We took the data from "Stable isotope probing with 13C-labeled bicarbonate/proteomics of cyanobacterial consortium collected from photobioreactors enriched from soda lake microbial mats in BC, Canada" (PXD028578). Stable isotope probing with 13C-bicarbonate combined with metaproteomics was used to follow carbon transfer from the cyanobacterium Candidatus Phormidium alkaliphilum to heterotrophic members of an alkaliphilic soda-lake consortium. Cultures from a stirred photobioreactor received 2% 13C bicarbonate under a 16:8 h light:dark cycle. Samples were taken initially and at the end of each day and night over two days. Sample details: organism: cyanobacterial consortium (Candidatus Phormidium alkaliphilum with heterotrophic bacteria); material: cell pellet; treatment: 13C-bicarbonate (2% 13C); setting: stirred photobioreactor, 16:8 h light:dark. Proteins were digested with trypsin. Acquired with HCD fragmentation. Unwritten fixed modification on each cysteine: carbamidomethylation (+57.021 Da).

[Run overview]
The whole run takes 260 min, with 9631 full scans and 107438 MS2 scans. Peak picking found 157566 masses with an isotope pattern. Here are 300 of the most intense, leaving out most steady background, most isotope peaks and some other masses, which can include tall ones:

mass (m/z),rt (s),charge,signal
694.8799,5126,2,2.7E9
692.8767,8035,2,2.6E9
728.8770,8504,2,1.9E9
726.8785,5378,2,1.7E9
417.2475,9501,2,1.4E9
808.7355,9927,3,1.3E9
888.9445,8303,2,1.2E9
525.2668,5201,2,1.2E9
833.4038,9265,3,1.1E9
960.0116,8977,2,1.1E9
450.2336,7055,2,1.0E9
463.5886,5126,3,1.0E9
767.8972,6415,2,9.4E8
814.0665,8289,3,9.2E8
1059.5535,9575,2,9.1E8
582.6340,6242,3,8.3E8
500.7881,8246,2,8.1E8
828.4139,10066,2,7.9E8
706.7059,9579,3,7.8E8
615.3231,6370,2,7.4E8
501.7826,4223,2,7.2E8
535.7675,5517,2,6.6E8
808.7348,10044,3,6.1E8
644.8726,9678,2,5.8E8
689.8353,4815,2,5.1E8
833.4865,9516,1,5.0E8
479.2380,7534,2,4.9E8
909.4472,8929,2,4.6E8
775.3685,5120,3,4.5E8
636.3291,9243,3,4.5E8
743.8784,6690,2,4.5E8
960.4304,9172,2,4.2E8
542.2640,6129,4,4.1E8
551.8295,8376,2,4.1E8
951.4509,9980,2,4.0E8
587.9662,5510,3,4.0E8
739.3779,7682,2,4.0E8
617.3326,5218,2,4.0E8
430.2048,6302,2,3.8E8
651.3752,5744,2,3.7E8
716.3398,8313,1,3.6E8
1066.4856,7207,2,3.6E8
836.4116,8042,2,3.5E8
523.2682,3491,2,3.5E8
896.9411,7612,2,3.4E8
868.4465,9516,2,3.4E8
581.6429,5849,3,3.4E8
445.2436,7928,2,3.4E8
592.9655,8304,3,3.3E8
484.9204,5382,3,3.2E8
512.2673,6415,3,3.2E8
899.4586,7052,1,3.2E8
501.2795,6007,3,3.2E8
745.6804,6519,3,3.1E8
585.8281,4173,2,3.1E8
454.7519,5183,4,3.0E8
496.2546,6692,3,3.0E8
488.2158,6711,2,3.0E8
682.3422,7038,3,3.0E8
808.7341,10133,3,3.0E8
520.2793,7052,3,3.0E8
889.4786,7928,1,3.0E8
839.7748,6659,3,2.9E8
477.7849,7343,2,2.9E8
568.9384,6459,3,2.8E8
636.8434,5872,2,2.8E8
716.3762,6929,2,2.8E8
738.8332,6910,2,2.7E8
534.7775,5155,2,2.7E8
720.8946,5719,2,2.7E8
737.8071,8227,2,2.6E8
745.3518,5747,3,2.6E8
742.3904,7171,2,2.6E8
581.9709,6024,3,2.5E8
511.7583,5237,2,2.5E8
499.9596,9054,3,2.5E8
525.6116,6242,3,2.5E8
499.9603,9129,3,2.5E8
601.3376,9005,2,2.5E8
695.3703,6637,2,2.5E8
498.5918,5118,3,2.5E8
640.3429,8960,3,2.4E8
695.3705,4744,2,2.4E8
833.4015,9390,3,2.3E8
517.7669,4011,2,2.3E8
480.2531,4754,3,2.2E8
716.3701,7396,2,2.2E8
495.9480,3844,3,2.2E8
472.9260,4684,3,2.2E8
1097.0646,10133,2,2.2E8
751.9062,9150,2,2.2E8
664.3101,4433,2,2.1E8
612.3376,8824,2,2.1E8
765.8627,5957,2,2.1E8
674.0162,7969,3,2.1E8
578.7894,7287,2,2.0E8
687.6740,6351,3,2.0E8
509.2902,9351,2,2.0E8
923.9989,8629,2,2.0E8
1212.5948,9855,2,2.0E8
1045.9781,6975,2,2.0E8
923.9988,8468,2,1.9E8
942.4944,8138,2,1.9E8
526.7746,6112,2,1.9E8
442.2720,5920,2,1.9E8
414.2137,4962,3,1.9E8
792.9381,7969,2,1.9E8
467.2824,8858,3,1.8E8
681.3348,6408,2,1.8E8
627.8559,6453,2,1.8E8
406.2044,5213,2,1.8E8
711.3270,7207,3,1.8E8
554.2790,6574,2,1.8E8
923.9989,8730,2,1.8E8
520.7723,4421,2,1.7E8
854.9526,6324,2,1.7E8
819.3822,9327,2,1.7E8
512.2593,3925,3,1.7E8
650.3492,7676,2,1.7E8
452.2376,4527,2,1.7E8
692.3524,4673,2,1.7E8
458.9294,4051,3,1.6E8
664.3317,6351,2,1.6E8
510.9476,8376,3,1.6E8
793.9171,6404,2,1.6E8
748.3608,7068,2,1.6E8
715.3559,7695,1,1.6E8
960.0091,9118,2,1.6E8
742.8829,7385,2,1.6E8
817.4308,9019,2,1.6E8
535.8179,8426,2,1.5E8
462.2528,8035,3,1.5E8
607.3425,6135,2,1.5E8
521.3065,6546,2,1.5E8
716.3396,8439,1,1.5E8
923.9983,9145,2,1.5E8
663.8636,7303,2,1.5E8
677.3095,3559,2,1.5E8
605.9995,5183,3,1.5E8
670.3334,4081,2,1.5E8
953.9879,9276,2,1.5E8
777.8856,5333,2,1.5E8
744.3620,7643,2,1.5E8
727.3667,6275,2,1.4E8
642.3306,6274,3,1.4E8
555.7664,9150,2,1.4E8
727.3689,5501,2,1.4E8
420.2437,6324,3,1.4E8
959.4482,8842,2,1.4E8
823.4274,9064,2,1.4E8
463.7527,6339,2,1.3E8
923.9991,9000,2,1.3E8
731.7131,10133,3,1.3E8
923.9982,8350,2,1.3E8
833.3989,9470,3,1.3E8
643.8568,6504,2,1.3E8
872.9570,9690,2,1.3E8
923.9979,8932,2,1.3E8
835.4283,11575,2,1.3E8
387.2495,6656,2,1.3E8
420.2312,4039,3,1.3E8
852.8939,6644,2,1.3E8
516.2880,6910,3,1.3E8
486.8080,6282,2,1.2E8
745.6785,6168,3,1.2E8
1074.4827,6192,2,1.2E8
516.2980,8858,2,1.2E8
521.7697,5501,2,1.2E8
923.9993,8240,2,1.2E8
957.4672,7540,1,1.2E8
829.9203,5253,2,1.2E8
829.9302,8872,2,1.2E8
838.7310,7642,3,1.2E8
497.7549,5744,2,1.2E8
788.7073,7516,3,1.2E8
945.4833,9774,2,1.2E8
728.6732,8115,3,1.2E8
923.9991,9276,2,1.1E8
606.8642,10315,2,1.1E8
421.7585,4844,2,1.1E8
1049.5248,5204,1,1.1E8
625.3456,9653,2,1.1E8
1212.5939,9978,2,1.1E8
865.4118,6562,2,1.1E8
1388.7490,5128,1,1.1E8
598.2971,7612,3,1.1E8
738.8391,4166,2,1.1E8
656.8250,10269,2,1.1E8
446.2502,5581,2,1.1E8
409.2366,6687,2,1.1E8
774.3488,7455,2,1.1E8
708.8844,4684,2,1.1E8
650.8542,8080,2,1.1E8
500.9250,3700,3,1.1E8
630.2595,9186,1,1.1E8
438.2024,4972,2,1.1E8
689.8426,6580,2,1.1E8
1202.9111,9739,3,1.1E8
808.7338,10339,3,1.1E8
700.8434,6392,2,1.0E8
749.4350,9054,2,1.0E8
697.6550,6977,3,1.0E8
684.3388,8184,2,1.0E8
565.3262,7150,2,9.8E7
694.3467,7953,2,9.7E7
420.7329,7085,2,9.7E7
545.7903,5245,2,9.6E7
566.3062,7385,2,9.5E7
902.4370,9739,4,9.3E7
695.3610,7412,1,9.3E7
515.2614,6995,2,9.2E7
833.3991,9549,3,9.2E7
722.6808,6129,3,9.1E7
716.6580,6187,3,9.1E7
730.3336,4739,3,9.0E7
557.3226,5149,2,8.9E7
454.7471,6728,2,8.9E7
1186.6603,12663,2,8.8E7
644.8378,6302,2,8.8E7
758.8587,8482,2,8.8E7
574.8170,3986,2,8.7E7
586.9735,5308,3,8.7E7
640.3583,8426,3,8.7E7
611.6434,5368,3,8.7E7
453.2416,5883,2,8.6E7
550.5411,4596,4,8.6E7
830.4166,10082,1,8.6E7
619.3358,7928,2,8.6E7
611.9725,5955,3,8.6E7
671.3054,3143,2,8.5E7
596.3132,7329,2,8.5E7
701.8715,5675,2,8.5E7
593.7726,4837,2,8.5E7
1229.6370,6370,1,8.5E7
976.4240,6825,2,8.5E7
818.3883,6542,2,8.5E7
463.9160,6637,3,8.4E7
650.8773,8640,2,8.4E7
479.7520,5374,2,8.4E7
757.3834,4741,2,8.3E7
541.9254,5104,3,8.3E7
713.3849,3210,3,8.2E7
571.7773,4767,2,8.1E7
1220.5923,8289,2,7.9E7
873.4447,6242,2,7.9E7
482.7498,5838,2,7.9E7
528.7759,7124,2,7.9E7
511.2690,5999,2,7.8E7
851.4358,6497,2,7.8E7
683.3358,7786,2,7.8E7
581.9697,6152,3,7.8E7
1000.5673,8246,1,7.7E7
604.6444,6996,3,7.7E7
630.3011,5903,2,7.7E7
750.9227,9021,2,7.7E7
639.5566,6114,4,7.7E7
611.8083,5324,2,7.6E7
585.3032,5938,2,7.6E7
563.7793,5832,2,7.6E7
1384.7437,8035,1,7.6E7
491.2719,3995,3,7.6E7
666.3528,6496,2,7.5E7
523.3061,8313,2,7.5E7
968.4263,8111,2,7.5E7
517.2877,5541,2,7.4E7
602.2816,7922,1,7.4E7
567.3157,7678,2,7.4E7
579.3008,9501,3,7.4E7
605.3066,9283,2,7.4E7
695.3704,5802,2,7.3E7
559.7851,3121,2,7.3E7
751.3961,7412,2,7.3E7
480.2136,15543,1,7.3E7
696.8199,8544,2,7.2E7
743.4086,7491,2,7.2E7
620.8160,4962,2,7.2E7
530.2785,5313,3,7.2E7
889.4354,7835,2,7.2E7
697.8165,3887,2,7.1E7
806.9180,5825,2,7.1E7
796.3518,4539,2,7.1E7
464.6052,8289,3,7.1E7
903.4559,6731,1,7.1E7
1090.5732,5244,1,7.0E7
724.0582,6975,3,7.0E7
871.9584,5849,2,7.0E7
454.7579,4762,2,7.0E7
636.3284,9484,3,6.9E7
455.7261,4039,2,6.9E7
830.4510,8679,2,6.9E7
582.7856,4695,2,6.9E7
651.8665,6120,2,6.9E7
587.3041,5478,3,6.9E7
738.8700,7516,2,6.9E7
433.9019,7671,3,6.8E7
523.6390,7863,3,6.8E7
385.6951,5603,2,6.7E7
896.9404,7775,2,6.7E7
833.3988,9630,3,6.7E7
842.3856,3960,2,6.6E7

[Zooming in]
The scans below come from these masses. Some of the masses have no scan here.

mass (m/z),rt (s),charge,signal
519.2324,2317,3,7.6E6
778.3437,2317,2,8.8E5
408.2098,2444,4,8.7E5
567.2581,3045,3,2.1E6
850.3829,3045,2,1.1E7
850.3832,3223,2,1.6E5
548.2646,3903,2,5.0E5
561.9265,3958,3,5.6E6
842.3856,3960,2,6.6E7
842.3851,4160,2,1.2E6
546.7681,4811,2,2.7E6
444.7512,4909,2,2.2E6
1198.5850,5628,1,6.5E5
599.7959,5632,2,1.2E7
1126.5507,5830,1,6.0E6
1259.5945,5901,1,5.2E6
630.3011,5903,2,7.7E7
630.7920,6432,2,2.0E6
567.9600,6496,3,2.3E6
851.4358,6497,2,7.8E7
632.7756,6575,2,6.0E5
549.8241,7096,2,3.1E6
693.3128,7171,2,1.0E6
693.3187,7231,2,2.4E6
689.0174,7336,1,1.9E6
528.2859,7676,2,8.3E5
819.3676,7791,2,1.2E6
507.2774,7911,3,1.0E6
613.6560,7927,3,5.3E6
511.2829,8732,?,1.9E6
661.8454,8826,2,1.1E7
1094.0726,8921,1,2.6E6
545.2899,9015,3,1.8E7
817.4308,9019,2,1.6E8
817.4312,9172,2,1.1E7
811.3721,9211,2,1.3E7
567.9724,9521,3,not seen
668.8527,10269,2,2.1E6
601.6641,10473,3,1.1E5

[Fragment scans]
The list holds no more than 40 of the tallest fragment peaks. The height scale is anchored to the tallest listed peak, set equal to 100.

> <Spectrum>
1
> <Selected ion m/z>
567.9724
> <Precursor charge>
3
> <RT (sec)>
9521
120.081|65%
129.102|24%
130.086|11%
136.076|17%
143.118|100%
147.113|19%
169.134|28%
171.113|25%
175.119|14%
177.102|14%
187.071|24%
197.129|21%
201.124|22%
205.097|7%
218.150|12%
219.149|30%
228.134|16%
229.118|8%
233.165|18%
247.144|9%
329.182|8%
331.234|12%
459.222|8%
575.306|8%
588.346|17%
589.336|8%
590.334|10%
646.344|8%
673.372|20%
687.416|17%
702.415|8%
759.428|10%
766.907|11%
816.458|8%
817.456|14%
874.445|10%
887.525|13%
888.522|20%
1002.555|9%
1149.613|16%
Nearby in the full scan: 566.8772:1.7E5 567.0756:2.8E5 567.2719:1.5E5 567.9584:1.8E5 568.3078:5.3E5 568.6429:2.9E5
Suggested sequence: GLGEPVFDKLEADLAK
Est. probability: 0.99
Fragment matches: imm F 120.081, y1-H2O 129.102, y1-NH3 130.086, a2 143.118, y1 147.113, internal PV-CO 169.134, b2 171.113, internal GE 187.071, internal PV 197.129, y2-NH3 201.124, y2 218.150, internal VF-CO 219.149, b3 228.134, internal DL 229.118, internal VF 247.144, y3 331.234, internal PVFD 459.222, y10²⁺ 575.306, y6 646.344, y12²⁺ 673.372, y7 759.428, y8 887.525, y9 1002.555, y10 1149.613

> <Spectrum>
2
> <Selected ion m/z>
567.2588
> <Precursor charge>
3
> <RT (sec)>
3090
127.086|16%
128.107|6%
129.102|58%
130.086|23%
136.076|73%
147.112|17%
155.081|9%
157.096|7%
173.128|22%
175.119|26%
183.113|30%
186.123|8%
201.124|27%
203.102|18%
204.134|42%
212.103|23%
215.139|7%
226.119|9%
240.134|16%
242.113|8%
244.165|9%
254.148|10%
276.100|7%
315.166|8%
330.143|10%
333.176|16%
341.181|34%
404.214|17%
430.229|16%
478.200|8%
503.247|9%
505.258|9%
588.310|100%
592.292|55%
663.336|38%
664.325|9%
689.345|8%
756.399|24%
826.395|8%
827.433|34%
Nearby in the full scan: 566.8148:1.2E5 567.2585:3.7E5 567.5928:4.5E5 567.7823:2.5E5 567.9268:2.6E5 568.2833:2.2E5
Suggested sequence: TTQM[+15.9949]QGPNYASTAEGK
Est. probability: 0.99
Fragment matches: y1-H2O 129.102, y1-NH3 130.086, imm Y 136.076, y1 147.112, y2-H2O 186.123, b2 203.102, y2 204.134, y3-H2O 315.166, y3 333.176, y4 404.214, b4 478.200, y5 505.258, y6 592.292, y7 663.336, y8 826.395

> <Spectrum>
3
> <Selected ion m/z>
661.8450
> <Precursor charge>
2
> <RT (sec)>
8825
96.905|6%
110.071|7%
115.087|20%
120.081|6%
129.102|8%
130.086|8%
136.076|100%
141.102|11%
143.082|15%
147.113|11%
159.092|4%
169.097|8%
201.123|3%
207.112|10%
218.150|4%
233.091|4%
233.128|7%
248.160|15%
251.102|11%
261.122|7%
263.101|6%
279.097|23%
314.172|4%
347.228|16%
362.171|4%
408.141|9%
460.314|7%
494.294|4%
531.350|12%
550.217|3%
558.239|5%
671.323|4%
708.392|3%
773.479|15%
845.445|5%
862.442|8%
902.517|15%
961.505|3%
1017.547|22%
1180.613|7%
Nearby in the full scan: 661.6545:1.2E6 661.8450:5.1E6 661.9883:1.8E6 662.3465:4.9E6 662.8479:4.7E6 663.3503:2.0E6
Suggested sequence: AAYDEIEAIVTK
Est. probability: 0.99
Fragment matches: a2 115.087, y1-H2O 129.102, y1-NH3 130.086, imm Y 136.076, b2 143.082, y1 147.113, internal VT 201.123, y2 248.160, internal YD-CO 251.102, internal YD 279.097, internal IEA 314.172, y3 347.228, internal YDE 408.141, y4 460.314, y5 531.350, b5 550.217, y7 773.479, y8 902.517, y9 1017.547, y10 1180.613

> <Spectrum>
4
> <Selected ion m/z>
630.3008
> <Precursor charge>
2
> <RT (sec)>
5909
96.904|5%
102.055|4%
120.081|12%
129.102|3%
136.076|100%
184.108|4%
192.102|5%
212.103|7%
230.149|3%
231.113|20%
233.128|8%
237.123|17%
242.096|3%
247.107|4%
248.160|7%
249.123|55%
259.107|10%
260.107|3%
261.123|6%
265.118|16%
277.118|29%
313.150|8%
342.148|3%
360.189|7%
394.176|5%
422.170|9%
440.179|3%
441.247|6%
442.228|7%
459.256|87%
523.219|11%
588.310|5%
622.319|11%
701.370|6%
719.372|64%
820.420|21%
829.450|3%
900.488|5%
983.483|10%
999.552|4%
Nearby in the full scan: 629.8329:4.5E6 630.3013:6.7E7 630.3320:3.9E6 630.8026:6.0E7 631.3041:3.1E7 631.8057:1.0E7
Suggested sequence: EFYTPYPNTK
Est. probability: 0.99
Fragment matches: a1 102.055, imm F 120.081, y1-H2O 129.102, imm Y 136.076, internal PN-CO 184.108, internal PN 212.103, y2-H2O 230.149, internal PY-CO 233.128, internal YT-CO 237.123, internal YT-H2O 247.107, y2 248.160, a2 249.123, b2-H2O 259.107, internal PY 261.123, internal YT 265.118, b2 277.118, internal PNT 313.150, y6²⁺ 360.189, b3-H2O 422.170, b3 440.179, y4-H2O 441.247, y4-NH3 442.228, y4 459.256, b4-H2O 523.219, y5 622.319, y6 719.372, y7 820.420, y8 983.483
Likely co-fragmented peptide: QMVAQLGENIR (2+, m/z 629.83): b2 260.107, y5 588.310, y7 829.450, y8 900.488, y9 999.552

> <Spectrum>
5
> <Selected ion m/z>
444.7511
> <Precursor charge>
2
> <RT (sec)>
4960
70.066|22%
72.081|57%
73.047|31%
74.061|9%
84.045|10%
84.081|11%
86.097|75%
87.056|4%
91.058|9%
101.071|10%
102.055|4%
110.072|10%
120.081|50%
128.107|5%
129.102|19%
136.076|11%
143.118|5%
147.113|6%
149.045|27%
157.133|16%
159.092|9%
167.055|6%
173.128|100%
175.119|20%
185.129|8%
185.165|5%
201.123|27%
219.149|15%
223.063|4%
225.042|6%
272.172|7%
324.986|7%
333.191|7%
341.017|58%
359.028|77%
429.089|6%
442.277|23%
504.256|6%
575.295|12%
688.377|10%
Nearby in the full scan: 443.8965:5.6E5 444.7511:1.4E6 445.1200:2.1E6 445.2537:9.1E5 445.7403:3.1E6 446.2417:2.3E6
Suggested sequence: TVLAGNWK
Est. probability: 0.99
Fragment matches: imm V 72.081, a1 74.061, imm K-NH3 84.081, imm L/I 86.097, imm N 87.056, y1-H2O 129.102, y1 147.113, imm W 159.092, a2 173.128, b2 201.123, y2 333.191, y4 504.256, y5 575.295, y6 688.377

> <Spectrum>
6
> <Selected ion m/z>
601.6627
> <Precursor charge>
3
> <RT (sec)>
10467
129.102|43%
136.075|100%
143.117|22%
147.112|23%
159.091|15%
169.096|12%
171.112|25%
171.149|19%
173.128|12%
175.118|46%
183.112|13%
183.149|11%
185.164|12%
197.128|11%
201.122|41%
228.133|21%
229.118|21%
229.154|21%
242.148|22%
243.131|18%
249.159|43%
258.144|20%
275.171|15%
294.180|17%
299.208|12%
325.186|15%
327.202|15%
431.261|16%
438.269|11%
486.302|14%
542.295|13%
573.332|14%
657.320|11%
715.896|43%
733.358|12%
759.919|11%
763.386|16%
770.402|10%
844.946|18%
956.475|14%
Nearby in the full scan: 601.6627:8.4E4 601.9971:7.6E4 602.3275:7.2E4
Suggested sequence: LGNSPMVLVVEAFNRR picked at isotope +1
Est. probability: 0.65
Other contenders: other (0.35)
Fragment matches: a2 143.117, b2 171.112, y1 175.118, y12²⁺ 715.896, y15²⁺ 844.946

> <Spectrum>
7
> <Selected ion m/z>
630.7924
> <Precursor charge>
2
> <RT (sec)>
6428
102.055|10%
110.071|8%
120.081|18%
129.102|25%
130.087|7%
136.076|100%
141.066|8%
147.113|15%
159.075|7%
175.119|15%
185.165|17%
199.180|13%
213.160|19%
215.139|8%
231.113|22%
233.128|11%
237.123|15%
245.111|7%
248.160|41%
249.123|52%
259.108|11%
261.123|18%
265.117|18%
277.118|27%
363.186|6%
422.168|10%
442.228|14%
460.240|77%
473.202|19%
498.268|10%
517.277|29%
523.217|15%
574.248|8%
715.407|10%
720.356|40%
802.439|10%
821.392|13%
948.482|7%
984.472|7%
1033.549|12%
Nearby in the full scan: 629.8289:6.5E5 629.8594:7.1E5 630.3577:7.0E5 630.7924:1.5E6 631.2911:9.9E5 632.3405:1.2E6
Against scan 4, this peptide measures about 0.98 Da heavier. The peaks in common include that scan's b2 and y2. Shifted by that mass: that scan's y4 to 460.240, y6 to 720.356, y8 to 984.472.
Suggested sequence: EFYTPYPN[+0.9840]TK
Est. probability: 0.99
Fragment matches: a1 102.055, imm F 120.081, y1-H2O 129.102, y1-NH3 130.087, imm Y 136.076, y1 147.113, internal PY-CO 233.128, internal YT-CO 237.123, y2 248.160, a2 249.123, b2-H2O 259.108, internal PY 261.123, internal YT 265.117, b2 277.118, y3 363.186, b3-H2O 422.168, y4-H2O 442.228, y4 460.240, internal PYPN[+0.9840] 473.202, b4-H2O 523.217, internal PYPN[+0.9840]T 574.248, y6 720.356, y8 984.472

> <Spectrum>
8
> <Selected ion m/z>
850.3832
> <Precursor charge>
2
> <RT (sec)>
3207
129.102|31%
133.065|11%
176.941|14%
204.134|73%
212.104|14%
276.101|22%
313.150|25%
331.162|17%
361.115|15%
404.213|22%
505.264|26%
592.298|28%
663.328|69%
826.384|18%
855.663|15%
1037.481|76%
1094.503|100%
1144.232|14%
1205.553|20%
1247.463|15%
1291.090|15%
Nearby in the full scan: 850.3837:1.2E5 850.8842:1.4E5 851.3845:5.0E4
The same neutral mass as scan 2, in a different charge state, but 2 min later. Shared peaks include scan 2's y2, y4, y5, y6, y7 and y8.
Suggested sequence: TTQM[+15.9949]QGPNYASTAEGK
Est. probability: 0.99
Fragment matches: y1-H2O 129.102, y2 204.134, internal PN 212.104, internal QM[+15.9949] 276.101, b3-H2O 313.150, b3 331.162, y4 404.213, y5 505.264, y6 592.298, y7 663.328, y8 826.384, y10 1037.481, y11 1094.503, y12-NH3 1205.553

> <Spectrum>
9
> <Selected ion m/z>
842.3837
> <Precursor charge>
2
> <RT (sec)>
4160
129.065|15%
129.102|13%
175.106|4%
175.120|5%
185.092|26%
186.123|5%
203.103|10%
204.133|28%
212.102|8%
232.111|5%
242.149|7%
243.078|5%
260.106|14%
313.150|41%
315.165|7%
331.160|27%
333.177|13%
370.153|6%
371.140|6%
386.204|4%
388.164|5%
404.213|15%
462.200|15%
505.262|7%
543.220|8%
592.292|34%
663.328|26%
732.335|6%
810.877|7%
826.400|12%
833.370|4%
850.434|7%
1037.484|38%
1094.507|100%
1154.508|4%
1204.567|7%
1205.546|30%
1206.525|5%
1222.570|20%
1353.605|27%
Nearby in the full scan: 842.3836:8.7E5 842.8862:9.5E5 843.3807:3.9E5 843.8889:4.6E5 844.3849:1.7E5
Against scan 8, this peptide measures about 16.00 Da lighter. Recurring here: scan 8's y2, y4, y5, y6, y7, y8, y10 and y11.
Suggested sequence: TTQMQGPNYASTAEGK
Est. probability: 0.99
Fragment matches: y1-H2O 129.102, a2 175.106, b2-H2O 185.092, y2-H2O 186.123, b2 203.103, y2 204.133, internal PN 212.102, internal QM-CO 232.111, internal QM 260.106, b3-H2O 313.150, y3-H2O 315.165, b3 331.160, y3 333.177, y4-H2O 386.204, internal QMQ 388.164, y4 404.213, b4 462.200, y5 505.262, y6 592.292, y7 663.328, y14-H2O²⁺ 732.335, y8 826.400, parent-H2O²⁺ 833.370, y10 1037.484, y11 1094.507, y12-H2O 1204.567, y12-NH3 1205.546, y12 1222.570, y13 1353.605

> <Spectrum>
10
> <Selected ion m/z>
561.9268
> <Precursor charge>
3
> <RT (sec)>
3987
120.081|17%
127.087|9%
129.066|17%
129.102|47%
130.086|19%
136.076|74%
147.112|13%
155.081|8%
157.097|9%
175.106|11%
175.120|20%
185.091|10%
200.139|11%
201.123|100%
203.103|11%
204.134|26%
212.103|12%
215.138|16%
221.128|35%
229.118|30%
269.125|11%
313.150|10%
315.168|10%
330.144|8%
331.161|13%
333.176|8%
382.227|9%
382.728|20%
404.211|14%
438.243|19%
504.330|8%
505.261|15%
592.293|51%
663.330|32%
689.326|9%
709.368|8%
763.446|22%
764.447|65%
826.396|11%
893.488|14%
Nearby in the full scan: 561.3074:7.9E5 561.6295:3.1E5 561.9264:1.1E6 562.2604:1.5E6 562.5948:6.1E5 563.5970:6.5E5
The same neutral mass as scan 9, at another charge, but 3 min earlier. Recurring here: scan 9's b3, y2, y3, y4, y5, y6, y7 and y8.
Suggested sequence: TTQMQGPNYASTAEGK
Est. probability: 0.99
Fragment matches: y1-H2O 129.102, y1-NH3 130.086, imm Y 136.076, y1 147.112, a2 175.106, b2-H2O 185.091, b2 203.103, y2 204.134, internal GPN 269.125, b3-H2O 313.150, y3-H2O 315.168, b3 331.161, y3 333.176, y4 404.211, y5 505.261, y6 592.293, y7 663.330, y8 826.396

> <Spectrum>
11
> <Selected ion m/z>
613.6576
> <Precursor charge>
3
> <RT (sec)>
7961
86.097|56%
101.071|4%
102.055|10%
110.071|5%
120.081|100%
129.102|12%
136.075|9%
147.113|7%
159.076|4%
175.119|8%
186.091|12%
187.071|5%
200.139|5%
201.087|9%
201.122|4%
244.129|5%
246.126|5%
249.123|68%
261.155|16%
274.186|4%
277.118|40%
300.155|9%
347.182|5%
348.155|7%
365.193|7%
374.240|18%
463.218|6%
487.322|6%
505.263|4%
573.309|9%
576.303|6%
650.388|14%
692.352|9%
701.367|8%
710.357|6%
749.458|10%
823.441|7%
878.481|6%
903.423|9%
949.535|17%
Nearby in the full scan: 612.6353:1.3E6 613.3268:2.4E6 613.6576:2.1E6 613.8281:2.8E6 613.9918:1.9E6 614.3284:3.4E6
Suggested sequence: HNLPFTLLSDQGNQVR
Est. probability: 0.99
Fragment matches: imm L/I 86.097, imm Q 101.071, imm H 110.071, imm F 120.081, y1 175.119, internal LS 201.122, internal FT 249.123, y2 274.186, b3-H2O 347.182, b3 365.193, y5 573.309, b6-H2O 692.352, y6 701.367, b6 710.357, b7 823.441, y8 903.423
Likely co-fragmented peptide: FEAEVYILNK (2+, m/z 613.33): y1 147.113, y2 261.155, b2 277.118, b3 348.155, y3 374.240, y4 487.322, y5 650.388, y6 749.458, y8 949.535

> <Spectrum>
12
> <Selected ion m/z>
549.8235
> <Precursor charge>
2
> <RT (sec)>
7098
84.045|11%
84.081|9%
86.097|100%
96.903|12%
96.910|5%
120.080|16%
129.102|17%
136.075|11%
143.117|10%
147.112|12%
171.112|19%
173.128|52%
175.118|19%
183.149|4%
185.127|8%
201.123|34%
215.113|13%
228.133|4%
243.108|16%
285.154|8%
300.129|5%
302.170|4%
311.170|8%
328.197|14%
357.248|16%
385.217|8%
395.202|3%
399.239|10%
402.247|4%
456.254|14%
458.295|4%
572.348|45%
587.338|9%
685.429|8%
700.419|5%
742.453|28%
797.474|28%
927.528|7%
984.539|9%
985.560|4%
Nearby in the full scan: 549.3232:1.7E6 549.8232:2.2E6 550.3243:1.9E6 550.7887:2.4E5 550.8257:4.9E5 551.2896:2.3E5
Suggested sequence: SLTPLETPLK
Est. probability: 0.99
Fragment matches: imm E-H2O 84.045, imm K-NH3 84.081, imm L/I 86.097, y1-H2O 129.102, y1 147.112, a2 173.128, b2 201.123, b3 302.170, y3 357.248, y7²⁺ 399.239, y4 458.295, y5 587.338, y6 700.419, y7 797.474

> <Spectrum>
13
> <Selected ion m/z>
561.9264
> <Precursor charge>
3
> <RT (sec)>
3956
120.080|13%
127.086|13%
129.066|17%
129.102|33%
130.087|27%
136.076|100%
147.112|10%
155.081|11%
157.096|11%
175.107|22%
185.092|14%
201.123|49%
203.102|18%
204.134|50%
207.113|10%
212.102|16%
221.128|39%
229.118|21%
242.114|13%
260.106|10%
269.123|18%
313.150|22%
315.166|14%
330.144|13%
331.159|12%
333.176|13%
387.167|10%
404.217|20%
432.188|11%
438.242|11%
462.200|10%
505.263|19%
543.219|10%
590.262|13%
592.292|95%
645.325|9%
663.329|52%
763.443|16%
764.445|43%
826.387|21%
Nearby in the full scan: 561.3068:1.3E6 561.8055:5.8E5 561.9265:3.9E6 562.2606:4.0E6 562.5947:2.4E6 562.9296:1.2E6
The same precursor as scan 10. The peaks in common include scan 10's y1, y2, y3, y4, y5, y6, y7 and y8.
Suggested sequence: TTQMQGPNYASTAEGK
Est. probability: 0.99
Fragment matches: internal GP-CO 127.086, y1-H2O 129.102, y1-NH3 130.087, imm Y 136.076, y1 147.112, internal GP 155.081, a2 175.107, b2-H2O 185.092, b2 203.102, y2 204.134, internal PN 212.102, internal QM 260.106, internal GPN 269.123, b3-H2O 313.150, y3-H2O 315.166, b3 331.159, y3 333.176, y4 404.217, internal GPNY 432.188, b4 462.200, y5 505.263, b5 590.262, y6 592.292, y7-H2O 645.325, y7 663.329, y8 826.387

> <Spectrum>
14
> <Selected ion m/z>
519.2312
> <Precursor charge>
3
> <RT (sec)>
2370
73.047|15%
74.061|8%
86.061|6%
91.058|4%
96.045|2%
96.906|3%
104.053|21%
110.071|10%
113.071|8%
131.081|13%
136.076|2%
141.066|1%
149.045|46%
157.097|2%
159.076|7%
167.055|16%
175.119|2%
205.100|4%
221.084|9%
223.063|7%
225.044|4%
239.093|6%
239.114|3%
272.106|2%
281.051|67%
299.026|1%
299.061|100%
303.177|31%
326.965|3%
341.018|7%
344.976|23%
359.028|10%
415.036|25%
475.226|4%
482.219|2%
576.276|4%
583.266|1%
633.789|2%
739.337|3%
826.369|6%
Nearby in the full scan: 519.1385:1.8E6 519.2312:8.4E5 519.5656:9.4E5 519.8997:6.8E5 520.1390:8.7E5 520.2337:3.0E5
Suggested sequence: GTMTTTHSYTGDQR
Est. probability: 0.99
Fragment matches: imm T 74.061, imm M 104.053, imm H 110.071, a2 131.081, imm Y 136.076, b2-H2O 141.066, b2 159.076, y1 175.119, b3-H2O 272.106, y2 303.177, y4 475.226, y8²⁺ 482.219, y5 576.276, y10²⁺ 583.266, y11²⁺ 633.789, y6 739.337, y7 826.369

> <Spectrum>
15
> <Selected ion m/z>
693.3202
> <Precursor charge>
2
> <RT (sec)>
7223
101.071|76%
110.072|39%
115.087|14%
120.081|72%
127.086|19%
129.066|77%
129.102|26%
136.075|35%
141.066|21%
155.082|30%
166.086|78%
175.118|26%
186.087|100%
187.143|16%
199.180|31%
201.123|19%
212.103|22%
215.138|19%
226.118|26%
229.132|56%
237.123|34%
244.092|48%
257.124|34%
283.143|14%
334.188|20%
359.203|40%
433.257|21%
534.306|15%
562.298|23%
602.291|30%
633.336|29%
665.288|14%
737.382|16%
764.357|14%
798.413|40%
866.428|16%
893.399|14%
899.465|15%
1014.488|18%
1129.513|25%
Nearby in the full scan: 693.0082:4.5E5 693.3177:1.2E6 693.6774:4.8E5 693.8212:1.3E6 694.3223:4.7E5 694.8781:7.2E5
Suggested sequence: AGDEFEVFTNEK
Est. probability: 0.60
Other contenders: other (0.40)
Fragment matches: a2 101.071, imm F 120.081, b2 129.066, y1-H2O 129.102, b3 244.092, y6 737.382, y7 866.428

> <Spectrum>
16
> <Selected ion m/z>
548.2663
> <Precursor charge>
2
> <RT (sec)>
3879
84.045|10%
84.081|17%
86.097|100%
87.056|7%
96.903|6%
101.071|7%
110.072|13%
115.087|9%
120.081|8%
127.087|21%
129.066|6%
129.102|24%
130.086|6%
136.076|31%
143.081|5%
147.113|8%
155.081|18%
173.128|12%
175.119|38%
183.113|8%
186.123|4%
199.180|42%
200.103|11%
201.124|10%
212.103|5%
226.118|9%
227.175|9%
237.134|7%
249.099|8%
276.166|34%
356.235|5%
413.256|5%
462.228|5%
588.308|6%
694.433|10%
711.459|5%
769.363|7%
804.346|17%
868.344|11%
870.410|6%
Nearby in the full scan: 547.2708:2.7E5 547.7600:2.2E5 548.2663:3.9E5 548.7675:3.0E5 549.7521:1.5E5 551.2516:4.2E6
Suggested sequence: GPATCYSAIR
Est. probability: 0.55
Other contenders: other (0.45)
Fragment matches: imm L/I 86.097, a2 127.087, imm Y 136.076, b2 155.081, y1 175.119, b3 226.118, y6 769.363, y7 870.410

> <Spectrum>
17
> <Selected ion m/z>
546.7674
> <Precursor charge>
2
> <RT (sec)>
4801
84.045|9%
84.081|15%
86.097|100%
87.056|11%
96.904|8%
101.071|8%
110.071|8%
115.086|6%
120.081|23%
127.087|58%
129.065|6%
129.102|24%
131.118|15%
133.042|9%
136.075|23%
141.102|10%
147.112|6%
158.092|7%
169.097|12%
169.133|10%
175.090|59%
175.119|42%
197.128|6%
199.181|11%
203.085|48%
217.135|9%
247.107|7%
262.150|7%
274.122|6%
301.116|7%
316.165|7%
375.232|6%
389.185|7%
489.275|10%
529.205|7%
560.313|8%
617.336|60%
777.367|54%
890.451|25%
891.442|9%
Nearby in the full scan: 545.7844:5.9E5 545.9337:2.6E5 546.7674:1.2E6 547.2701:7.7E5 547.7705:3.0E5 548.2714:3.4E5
Suggested sequence: AMLCGANLSR
Est. probability: 0.99
Fragment matches: imm L/I 86.097, imm N 87.056, internal GA-CO 101.071, internal GA 129.065, imm C(cam) 133.042, y1-NH3 158.092, a2 175.090, y1 175.119, b2 203.085, y2 262.150, internal LC 274.122, b3 316.165, y3 375.232, y7²⁺ 389.185, y4 489.275, y5 560.313, y6 617.336, y7 777.367, y8 890.451

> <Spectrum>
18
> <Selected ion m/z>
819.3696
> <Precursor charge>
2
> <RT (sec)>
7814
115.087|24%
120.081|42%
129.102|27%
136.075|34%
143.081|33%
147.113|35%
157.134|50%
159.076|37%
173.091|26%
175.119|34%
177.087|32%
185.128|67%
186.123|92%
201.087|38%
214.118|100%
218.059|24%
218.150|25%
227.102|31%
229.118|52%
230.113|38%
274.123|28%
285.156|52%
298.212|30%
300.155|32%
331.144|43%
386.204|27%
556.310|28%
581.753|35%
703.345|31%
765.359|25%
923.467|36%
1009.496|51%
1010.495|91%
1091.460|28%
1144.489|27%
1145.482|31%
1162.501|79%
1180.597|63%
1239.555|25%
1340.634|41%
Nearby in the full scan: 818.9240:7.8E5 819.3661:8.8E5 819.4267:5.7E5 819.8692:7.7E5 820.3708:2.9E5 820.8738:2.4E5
Suggested sequence: NVATGLM[+15.9949]SADDAVEAAS
Est. probability: 0.99
Fragment matches: y2-H2O 159.076, y2 177.087, a2 186.123, b2 214.118, y3-H2O 230.113, b3 285.156, internal AVE 300.155, b4 386.204, b6 556.310, b7 703.345, b11 1091.460, b12-H2O 1144.489, b12-NH3 1145.482, b12 1162.501

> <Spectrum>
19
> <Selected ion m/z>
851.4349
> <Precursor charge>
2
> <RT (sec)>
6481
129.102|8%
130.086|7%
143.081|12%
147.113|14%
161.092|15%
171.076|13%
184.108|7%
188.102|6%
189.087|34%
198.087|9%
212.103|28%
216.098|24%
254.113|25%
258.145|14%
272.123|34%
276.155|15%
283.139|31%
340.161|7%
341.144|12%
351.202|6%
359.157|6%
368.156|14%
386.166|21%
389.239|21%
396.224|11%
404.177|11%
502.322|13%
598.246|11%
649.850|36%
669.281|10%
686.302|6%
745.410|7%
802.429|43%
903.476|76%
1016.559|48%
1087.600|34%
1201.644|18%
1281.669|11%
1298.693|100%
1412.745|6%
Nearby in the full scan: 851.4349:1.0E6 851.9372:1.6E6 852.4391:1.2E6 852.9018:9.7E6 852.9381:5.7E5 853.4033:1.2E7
Suggested sequence: STTNPNALTGNELLEK
Est. probability: 0.99
Fragment matches: y1-H2O 129.102, y1-NH3 130.086, y1 147.113, a2 161.092, b2-H2O 171.076, internal NP-CO 184.108, internal TN-CO 188.102, b2 189.087, internal TN-H2O 198.087, internal NP 212.103, internal TN 216.098, y2-H2O 258.145, b3-H2O 272.123, y2 276.155, internal PNA 283.139, b4-H2O 386.166, y3 389.239, internal PNAL 396.224, b4 404.177, y4 502.322, b6-NH3 598.246, y12²⁺ 649.850, b7-NH3 669.281, y6 745.410, y7 802.429, y8 903.476, y9 1016.559, y10 1087.600, y11 1201.644, y12-NH3 1281.669, y12 1298.693, y13 1412.745

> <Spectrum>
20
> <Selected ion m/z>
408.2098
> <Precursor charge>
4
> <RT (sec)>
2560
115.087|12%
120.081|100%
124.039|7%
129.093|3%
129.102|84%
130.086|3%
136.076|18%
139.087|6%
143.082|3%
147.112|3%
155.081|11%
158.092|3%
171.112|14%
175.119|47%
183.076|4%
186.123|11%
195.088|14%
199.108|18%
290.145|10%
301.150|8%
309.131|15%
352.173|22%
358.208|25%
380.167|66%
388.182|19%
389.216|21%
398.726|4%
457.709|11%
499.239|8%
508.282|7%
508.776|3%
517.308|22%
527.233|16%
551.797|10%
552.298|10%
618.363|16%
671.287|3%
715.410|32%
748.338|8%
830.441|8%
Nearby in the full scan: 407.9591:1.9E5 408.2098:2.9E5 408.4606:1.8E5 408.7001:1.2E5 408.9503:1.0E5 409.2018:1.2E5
Suggested sequence: unassigned

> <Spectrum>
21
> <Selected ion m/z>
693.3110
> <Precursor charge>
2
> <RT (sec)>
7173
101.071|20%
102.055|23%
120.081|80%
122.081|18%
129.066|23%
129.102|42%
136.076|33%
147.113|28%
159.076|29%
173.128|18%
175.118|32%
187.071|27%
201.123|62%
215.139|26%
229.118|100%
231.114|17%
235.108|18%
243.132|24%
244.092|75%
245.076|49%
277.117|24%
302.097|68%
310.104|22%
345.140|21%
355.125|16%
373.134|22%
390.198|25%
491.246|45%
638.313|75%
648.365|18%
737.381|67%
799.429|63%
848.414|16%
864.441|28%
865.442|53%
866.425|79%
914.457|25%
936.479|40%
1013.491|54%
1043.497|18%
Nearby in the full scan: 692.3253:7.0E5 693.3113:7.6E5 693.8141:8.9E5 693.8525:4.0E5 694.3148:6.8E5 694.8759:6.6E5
Suggested sequence: AGDEFEVFTNEK
Est. probability: 0.99
Fragment matches: a2 101.071, imm E 102.055, imm F 120.081, b2 129.066, y1-H2O 129.102, y1 147.113, internal EV-CO 201.123, internal EV 229.118, b3 244.092, internal DE 245.076, internal EF 277.117, internal GDE 302.097, a4 345.140, b4-H2O 355.125, b4 373.134, y3 390.198, y4 491.246, y5 638.313, y6 737.381, y7-H2O 848.414, y7 866.425, y8 1013.491

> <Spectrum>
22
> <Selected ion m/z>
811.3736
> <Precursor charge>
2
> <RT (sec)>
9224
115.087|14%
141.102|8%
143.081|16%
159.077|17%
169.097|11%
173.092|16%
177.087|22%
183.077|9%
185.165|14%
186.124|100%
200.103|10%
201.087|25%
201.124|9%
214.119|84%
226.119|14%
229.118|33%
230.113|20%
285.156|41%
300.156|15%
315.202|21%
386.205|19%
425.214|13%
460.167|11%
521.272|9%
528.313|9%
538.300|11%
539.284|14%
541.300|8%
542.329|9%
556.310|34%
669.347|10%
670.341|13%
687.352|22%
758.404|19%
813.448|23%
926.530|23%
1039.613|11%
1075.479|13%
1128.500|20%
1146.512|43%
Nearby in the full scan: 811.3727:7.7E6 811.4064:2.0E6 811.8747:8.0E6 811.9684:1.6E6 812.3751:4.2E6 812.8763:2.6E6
Relative to scan 18, the neutral mass is about 15.99 Da lighter. Shared peaks include scan 18's b2, b3, b4, b6 and y2. Shifted by that mass: scan 18's b7 to 687.352, b11 to 1075.479, b12 to 1146.512.
Suggested sequence: NVATGLMSADDAVEAAS
Est. probability: 0.99
Fragment matches: internal AA-CO 115.087, internal AA 143.081, y2-H2O 159.077, internal AT 173.092, y2 177.087, internal EA-H2O 183.077, a2 186.124, internal EA 201.087, internal VE-CO 201.124, b2 214.119, internal VE 229.118, y3-H2O 230.113, b3 285.156, internal AVE 300.156, b4 386.205, b5-H2O 425.214, a6 528.313, b6-H2O 538.300, b6-NH3 539.284, b6 556.310, b7-H2O 669.347, b7 687.352, b11 1075.479, b12-H2O 1128.500, b12 1146.512

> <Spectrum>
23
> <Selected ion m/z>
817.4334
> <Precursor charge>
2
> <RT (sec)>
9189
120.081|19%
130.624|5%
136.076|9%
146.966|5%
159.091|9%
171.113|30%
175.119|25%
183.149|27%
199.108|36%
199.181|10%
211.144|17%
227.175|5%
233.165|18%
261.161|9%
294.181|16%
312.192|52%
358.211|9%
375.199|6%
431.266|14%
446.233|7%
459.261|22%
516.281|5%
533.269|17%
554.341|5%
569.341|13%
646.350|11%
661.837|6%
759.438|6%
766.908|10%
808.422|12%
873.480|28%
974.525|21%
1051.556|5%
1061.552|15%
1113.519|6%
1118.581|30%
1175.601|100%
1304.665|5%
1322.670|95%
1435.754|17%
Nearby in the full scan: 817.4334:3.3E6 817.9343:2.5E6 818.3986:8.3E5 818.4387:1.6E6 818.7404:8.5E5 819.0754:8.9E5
Suggested sequence: TPIFGGSTGGLLSAAER
Est. probability: 0.99
Fragment matches: imm F 120.081, a2 171.113, y1 175.119, internal PI-CO 183.149, b2 199.108, internal LL-CO 199.181, internal PI 211.144, internal LL 227.175, internal IF-CO 233.165, internal IF 261.161, b3-H2O 294.181, b3 312.192, internal PIF 358.211, y3 375.199, a4 431.266, y4 446.233, b4 459.261, b5 516.281, y5 533.269, y6 646.350, y14²⁺ 661.837, y7 759.438, y16²⁺ 766.908, parent-H2O²⁺ 808.422, y9 873.480, y10 974.525, y11 1061.552, y12 1118.581, y13 1175.601, y14-H2O 1304.665, y14 1322.670, y15 1435.754

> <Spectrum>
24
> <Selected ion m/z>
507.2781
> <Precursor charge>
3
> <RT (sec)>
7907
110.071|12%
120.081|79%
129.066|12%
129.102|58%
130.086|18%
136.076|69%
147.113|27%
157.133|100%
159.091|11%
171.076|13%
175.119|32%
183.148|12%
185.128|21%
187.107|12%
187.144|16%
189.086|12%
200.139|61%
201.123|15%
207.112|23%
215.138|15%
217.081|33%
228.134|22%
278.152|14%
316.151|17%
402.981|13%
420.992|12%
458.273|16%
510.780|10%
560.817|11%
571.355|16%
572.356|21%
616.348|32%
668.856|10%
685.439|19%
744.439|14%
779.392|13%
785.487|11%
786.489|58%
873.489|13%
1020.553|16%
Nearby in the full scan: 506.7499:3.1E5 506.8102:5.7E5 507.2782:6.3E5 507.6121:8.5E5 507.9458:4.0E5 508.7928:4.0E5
Suggested sequence: ALTDVFEKPQLMK
Est. probability: 0.99
Fragment matches: imm F 120.081, y1-H2O 129.102, y1-NH3 130.086, y1 147.113, a2 157.133, b2 185.128, y2 278.152, internal TDV 316.151, y8²⁺ 510.780, y5 616.348, y6 744.439, y7 873.489, y8 1020.553

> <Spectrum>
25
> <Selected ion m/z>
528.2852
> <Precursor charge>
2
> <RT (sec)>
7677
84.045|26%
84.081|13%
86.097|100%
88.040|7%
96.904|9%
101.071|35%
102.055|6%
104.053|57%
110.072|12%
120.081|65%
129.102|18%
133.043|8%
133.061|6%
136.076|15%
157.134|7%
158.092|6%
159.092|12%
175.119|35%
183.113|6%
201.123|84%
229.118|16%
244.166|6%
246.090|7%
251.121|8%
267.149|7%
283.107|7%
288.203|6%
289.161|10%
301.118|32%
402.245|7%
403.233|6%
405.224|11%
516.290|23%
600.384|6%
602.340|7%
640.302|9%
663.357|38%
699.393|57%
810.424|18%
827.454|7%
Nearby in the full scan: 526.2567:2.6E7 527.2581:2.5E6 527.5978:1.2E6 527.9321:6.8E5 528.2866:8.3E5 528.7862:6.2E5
Suggested sequence: DIQPWQLR
Est. probability: 0.99
Fragment matches: imm Q-NH3 84.045, imm L/I 86.097, a1 88.040, imm Q 101.071, y1-NH3 158.092, imm W 159.092, y1 175.119, a2 201.123, b2 229.118, y2 288.203, y4 602.340, b5 640.302, y5 699.393, y6-NH3 810.424, y6 827.454

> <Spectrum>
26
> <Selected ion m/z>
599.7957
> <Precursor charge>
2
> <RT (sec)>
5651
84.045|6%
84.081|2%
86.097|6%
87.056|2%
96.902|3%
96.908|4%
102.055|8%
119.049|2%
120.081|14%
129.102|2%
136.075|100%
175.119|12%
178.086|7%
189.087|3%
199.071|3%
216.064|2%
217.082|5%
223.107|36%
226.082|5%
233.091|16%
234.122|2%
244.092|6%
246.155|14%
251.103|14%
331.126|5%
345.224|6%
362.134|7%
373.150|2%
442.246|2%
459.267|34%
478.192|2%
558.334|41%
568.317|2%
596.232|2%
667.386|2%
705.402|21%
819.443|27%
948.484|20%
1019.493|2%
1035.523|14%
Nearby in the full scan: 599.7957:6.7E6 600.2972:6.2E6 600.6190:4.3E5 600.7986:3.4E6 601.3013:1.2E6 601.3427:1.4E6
Suggested sequence: YSENFVNVAR
Est. probability: 0.99
Fragment matches: imm E-H2O 84.045, imm N 87.056, imm E 102.055, imm F 120.081, imm Y 136.075, y1 175.119, internal SE-CO 189.087, internal SE-H2O 199.071, internal SE 217.082, a2 223.107, internal EN-H2O 226.082, b2-H2O 233.091, internal EN 244.092, y2 246.155, b2 251.103, internal SEN 331.126, y3 345.224, b3-H2O 362.134, y4 459.267, internal SENF 478.192, y5 558.334, y6 705.402, y7 819.443, y8 948.484, y9 1035.523

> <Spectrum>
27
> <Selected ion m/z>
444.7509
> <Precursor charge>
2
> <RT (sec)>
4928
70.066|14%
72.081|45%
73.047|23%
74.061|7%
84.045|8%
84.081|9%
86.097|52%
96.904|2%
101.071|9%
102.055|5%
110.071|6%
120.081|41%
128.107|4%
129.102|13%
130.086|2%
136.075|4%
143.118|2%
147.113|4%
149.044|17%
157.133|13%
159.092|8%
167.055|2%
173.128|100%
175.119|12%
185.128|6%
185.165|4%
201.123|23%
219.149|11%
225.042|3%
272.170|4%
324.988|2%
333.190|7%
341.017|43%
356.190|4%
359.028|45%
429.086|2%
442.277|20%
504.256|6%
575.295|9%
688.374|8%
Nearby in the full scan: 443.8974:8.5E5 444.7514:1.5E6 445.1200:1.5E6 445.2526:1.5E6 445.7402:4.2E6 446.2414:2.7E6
Same precursor as scan 5. The peaks in common include that scan's b2, y1, y2, y4, y5 and y6.
Suggested sequence: TVLAGNWK
Est. probability: 0.99
Fragment matches: imm V 72.081, a1 74.061, imm K-NH3 84.081, imm L/I 86.097, y1-H2O 129.102, y1-NH3 130.086, y1 147.113, internal LA-CO 157.133, imm W 159.092, a2 173.128, internal LA 185.128, b2 201.123, y2 333.190, internal LAGN 356.190, y4 504.256, y5 575.295, y6 688.374

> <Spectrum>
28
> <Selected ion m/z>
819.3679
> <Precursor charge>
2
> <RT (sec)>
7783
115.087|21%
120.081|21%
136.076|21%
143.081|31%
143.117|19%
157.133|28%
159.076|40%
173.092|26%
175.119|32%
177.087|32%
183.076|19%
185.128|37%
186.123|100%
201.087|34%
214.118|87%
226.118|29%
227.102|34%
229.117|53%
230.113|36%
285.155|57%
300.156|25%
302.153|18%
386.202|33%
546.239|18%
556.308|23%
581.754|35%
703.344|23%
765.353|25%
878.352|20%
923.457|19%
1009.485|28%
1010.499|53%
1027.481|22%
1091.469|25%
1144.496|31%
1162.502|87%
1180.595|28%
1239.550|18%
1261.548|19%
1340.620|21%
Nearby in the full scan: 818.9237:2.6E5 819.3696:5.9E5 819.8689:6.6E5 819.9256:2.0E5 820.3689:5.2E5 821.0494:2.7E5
Same precursor as scan 18. The peaks in common include that scan's b2, b3, b4, b6, b7, b11, b12 and y2.
Suggested sequence: NVATGLM[+15.9949]SADDAVEAAS
Est. probability: 0.99
Fragment matches: internal AA-CO 115.087, internal AA 143.081, y2-H2O 159.076, internal AT 173.092, y2 177.087, internal EA-H2O 183.076, a2 186.123, internal EA 201.087, b2 214.118, internal VE 229.117, y3-H2O 230.113, b3 285.155, internal AVE 300.156, b4 386.202, b6 556.308, b7 703.344, b11 1091.469, b12-H2O 1144.496, b12 1162.502

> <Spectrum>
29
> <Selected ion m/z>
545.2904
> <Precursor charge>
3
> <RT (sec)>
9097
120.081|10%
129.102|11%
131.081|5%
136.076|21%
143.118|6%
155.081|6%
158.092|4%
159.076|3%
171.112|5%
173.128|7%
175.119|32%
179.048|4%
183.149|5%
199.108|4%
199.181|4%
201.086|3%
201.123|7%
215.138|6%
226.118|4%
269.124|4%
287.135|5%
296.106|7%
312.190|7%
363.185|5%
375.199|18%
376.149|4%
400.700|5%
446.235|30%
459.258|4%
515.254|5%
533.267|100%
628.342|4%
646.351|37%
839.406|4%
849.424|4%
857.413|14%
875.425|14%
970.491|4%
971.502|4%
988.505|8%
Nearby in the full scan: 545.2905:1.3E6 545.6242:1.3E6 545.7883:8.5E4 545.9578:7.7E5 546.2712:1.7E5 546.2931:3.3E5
The same neutral mass as scan 23, at another charge, but 2 min earlier. Recurring here: scan 23's b2, b3, b4, y1, y3, y4, y5 and y6.
Suggested sequence: TPIFGGSTGGLLSAAER
Est. probability: 0.99
Fragment matches: imm F 120.081, internal TG-CO 131.081, y1-NH3 158.092, internal TG 159.076, a2 171.112, internal LS-CO 173.128, y1 175.119, b2 199.108, internal AE 201.086, internal LS 201.123, y2-NH3 287.135, b3 312.190, y3 375.199, y4 446.235, b4 459.258, y5-H2O 515.254, y5 533.267, y6-H2O 628.342, y6 646.351, b10-H2O 857.413, b10 875.425, b11-H2O 970.491, b11-H2O isotope 971.502, b11 988.505

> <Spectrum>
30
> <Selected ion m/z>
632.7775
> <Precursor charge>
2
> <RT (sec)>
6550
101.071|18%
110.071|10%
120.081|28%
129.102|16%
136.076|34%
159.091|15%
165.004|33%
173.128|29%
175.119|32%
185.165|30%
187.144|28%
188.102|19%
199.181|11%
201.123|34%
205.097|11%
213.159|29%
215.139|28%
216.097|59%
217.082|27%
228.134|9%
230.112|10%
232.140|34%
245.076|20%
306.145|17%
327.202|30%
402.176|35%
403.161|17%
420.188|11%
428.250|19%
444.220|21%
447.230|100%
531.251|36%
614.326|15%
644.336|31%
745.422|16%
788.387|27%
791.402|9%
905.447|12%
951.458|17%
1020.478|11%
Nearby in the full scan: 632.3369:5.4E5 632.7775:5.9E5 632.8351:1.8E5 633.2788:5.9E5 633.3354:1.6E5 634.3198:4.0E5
Suggested sequence: DEDGGFLSPDGR
Est. probability: 0.99
Fragment matches: imm F 120.081, y1 175.119, a2 217.082, y2 232.140, b2 245.076, y4 444.220, y5 531.251, y6 644.336, y7 791.402, y9 905.447, y10 1020.478

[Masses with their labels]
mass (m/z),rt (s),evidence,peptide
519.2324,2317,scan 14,GTMTTTHSYTGDQR
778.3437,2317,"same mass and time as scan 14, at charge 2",GTMTTTHSYTGDQR
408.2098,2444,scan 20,unknown
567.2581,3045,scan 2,TTQM[+15.9949]QGPNYASTAEGK
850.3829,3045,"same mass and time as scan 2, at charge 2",TTQM[+15.9949]QGPNYASTAEGK
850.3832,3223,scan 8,TTQM[+15.9949]QGPNYASTAEGK
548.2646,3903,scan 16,GPATCYSAIR (uncertain)
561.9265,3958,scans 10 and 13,TTQMQGPNYASTAEGK
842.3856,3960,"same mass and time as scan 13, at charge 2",TTQMQGPNYASTAEGK
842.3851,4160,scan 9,TTQMQGPNYASTAEGK
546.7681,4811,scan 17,AMLCGANLSR
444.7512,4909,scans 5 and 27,TVLAGNWK
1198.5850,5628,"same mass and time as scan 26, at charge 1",YSENFVNVAR
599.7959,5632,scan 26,YSENFVNVAR
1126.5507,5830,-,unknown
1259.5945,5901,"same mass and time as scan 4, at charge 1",EFYTPYPNTK
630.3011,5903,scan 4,EFYTPYPNTK
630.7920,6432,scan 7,EFYTPYPN[+0.9840]TK
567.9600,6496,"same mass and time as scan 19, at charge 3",STTNPNALTGNELLEK
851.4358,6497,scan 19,STTNPNALTGNELLEK
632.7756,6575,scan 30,DEDGGFLSPDGR
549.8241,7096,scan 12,SLTPLETPLK
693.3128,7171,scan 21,AGDEFEVFTNEK
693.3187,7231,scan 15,AGDEFEVFTNEK (uncertain)
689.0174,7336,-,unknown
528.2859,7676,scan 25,DIQPWQLR
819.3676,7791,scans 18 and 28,NVATGLM[+15.9949]SADDAVEAAS
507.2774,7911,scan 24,ALTDVFEKPQLMK
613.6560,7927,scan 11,HNLPFTLLSDQGNQVR
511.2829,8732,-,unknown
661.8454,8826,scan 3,AAYDEIEAIVTK
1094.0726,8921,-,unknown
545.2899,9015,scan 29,TPIFGGSTGGLLSAAER
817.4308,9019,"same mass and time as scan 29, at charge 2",TPIFGGSTGGLLSAAER
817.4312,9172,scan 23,TPIFGGSTGGLLSAAER
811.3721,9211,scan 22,NVATGLMSADDAVEAAS
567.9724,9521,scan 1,GLGEPVFDKLEADLAK
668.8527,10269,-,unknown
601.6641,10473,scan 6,LGNSPMVLVVEAFNRR picked at isotope +1 (uncertain)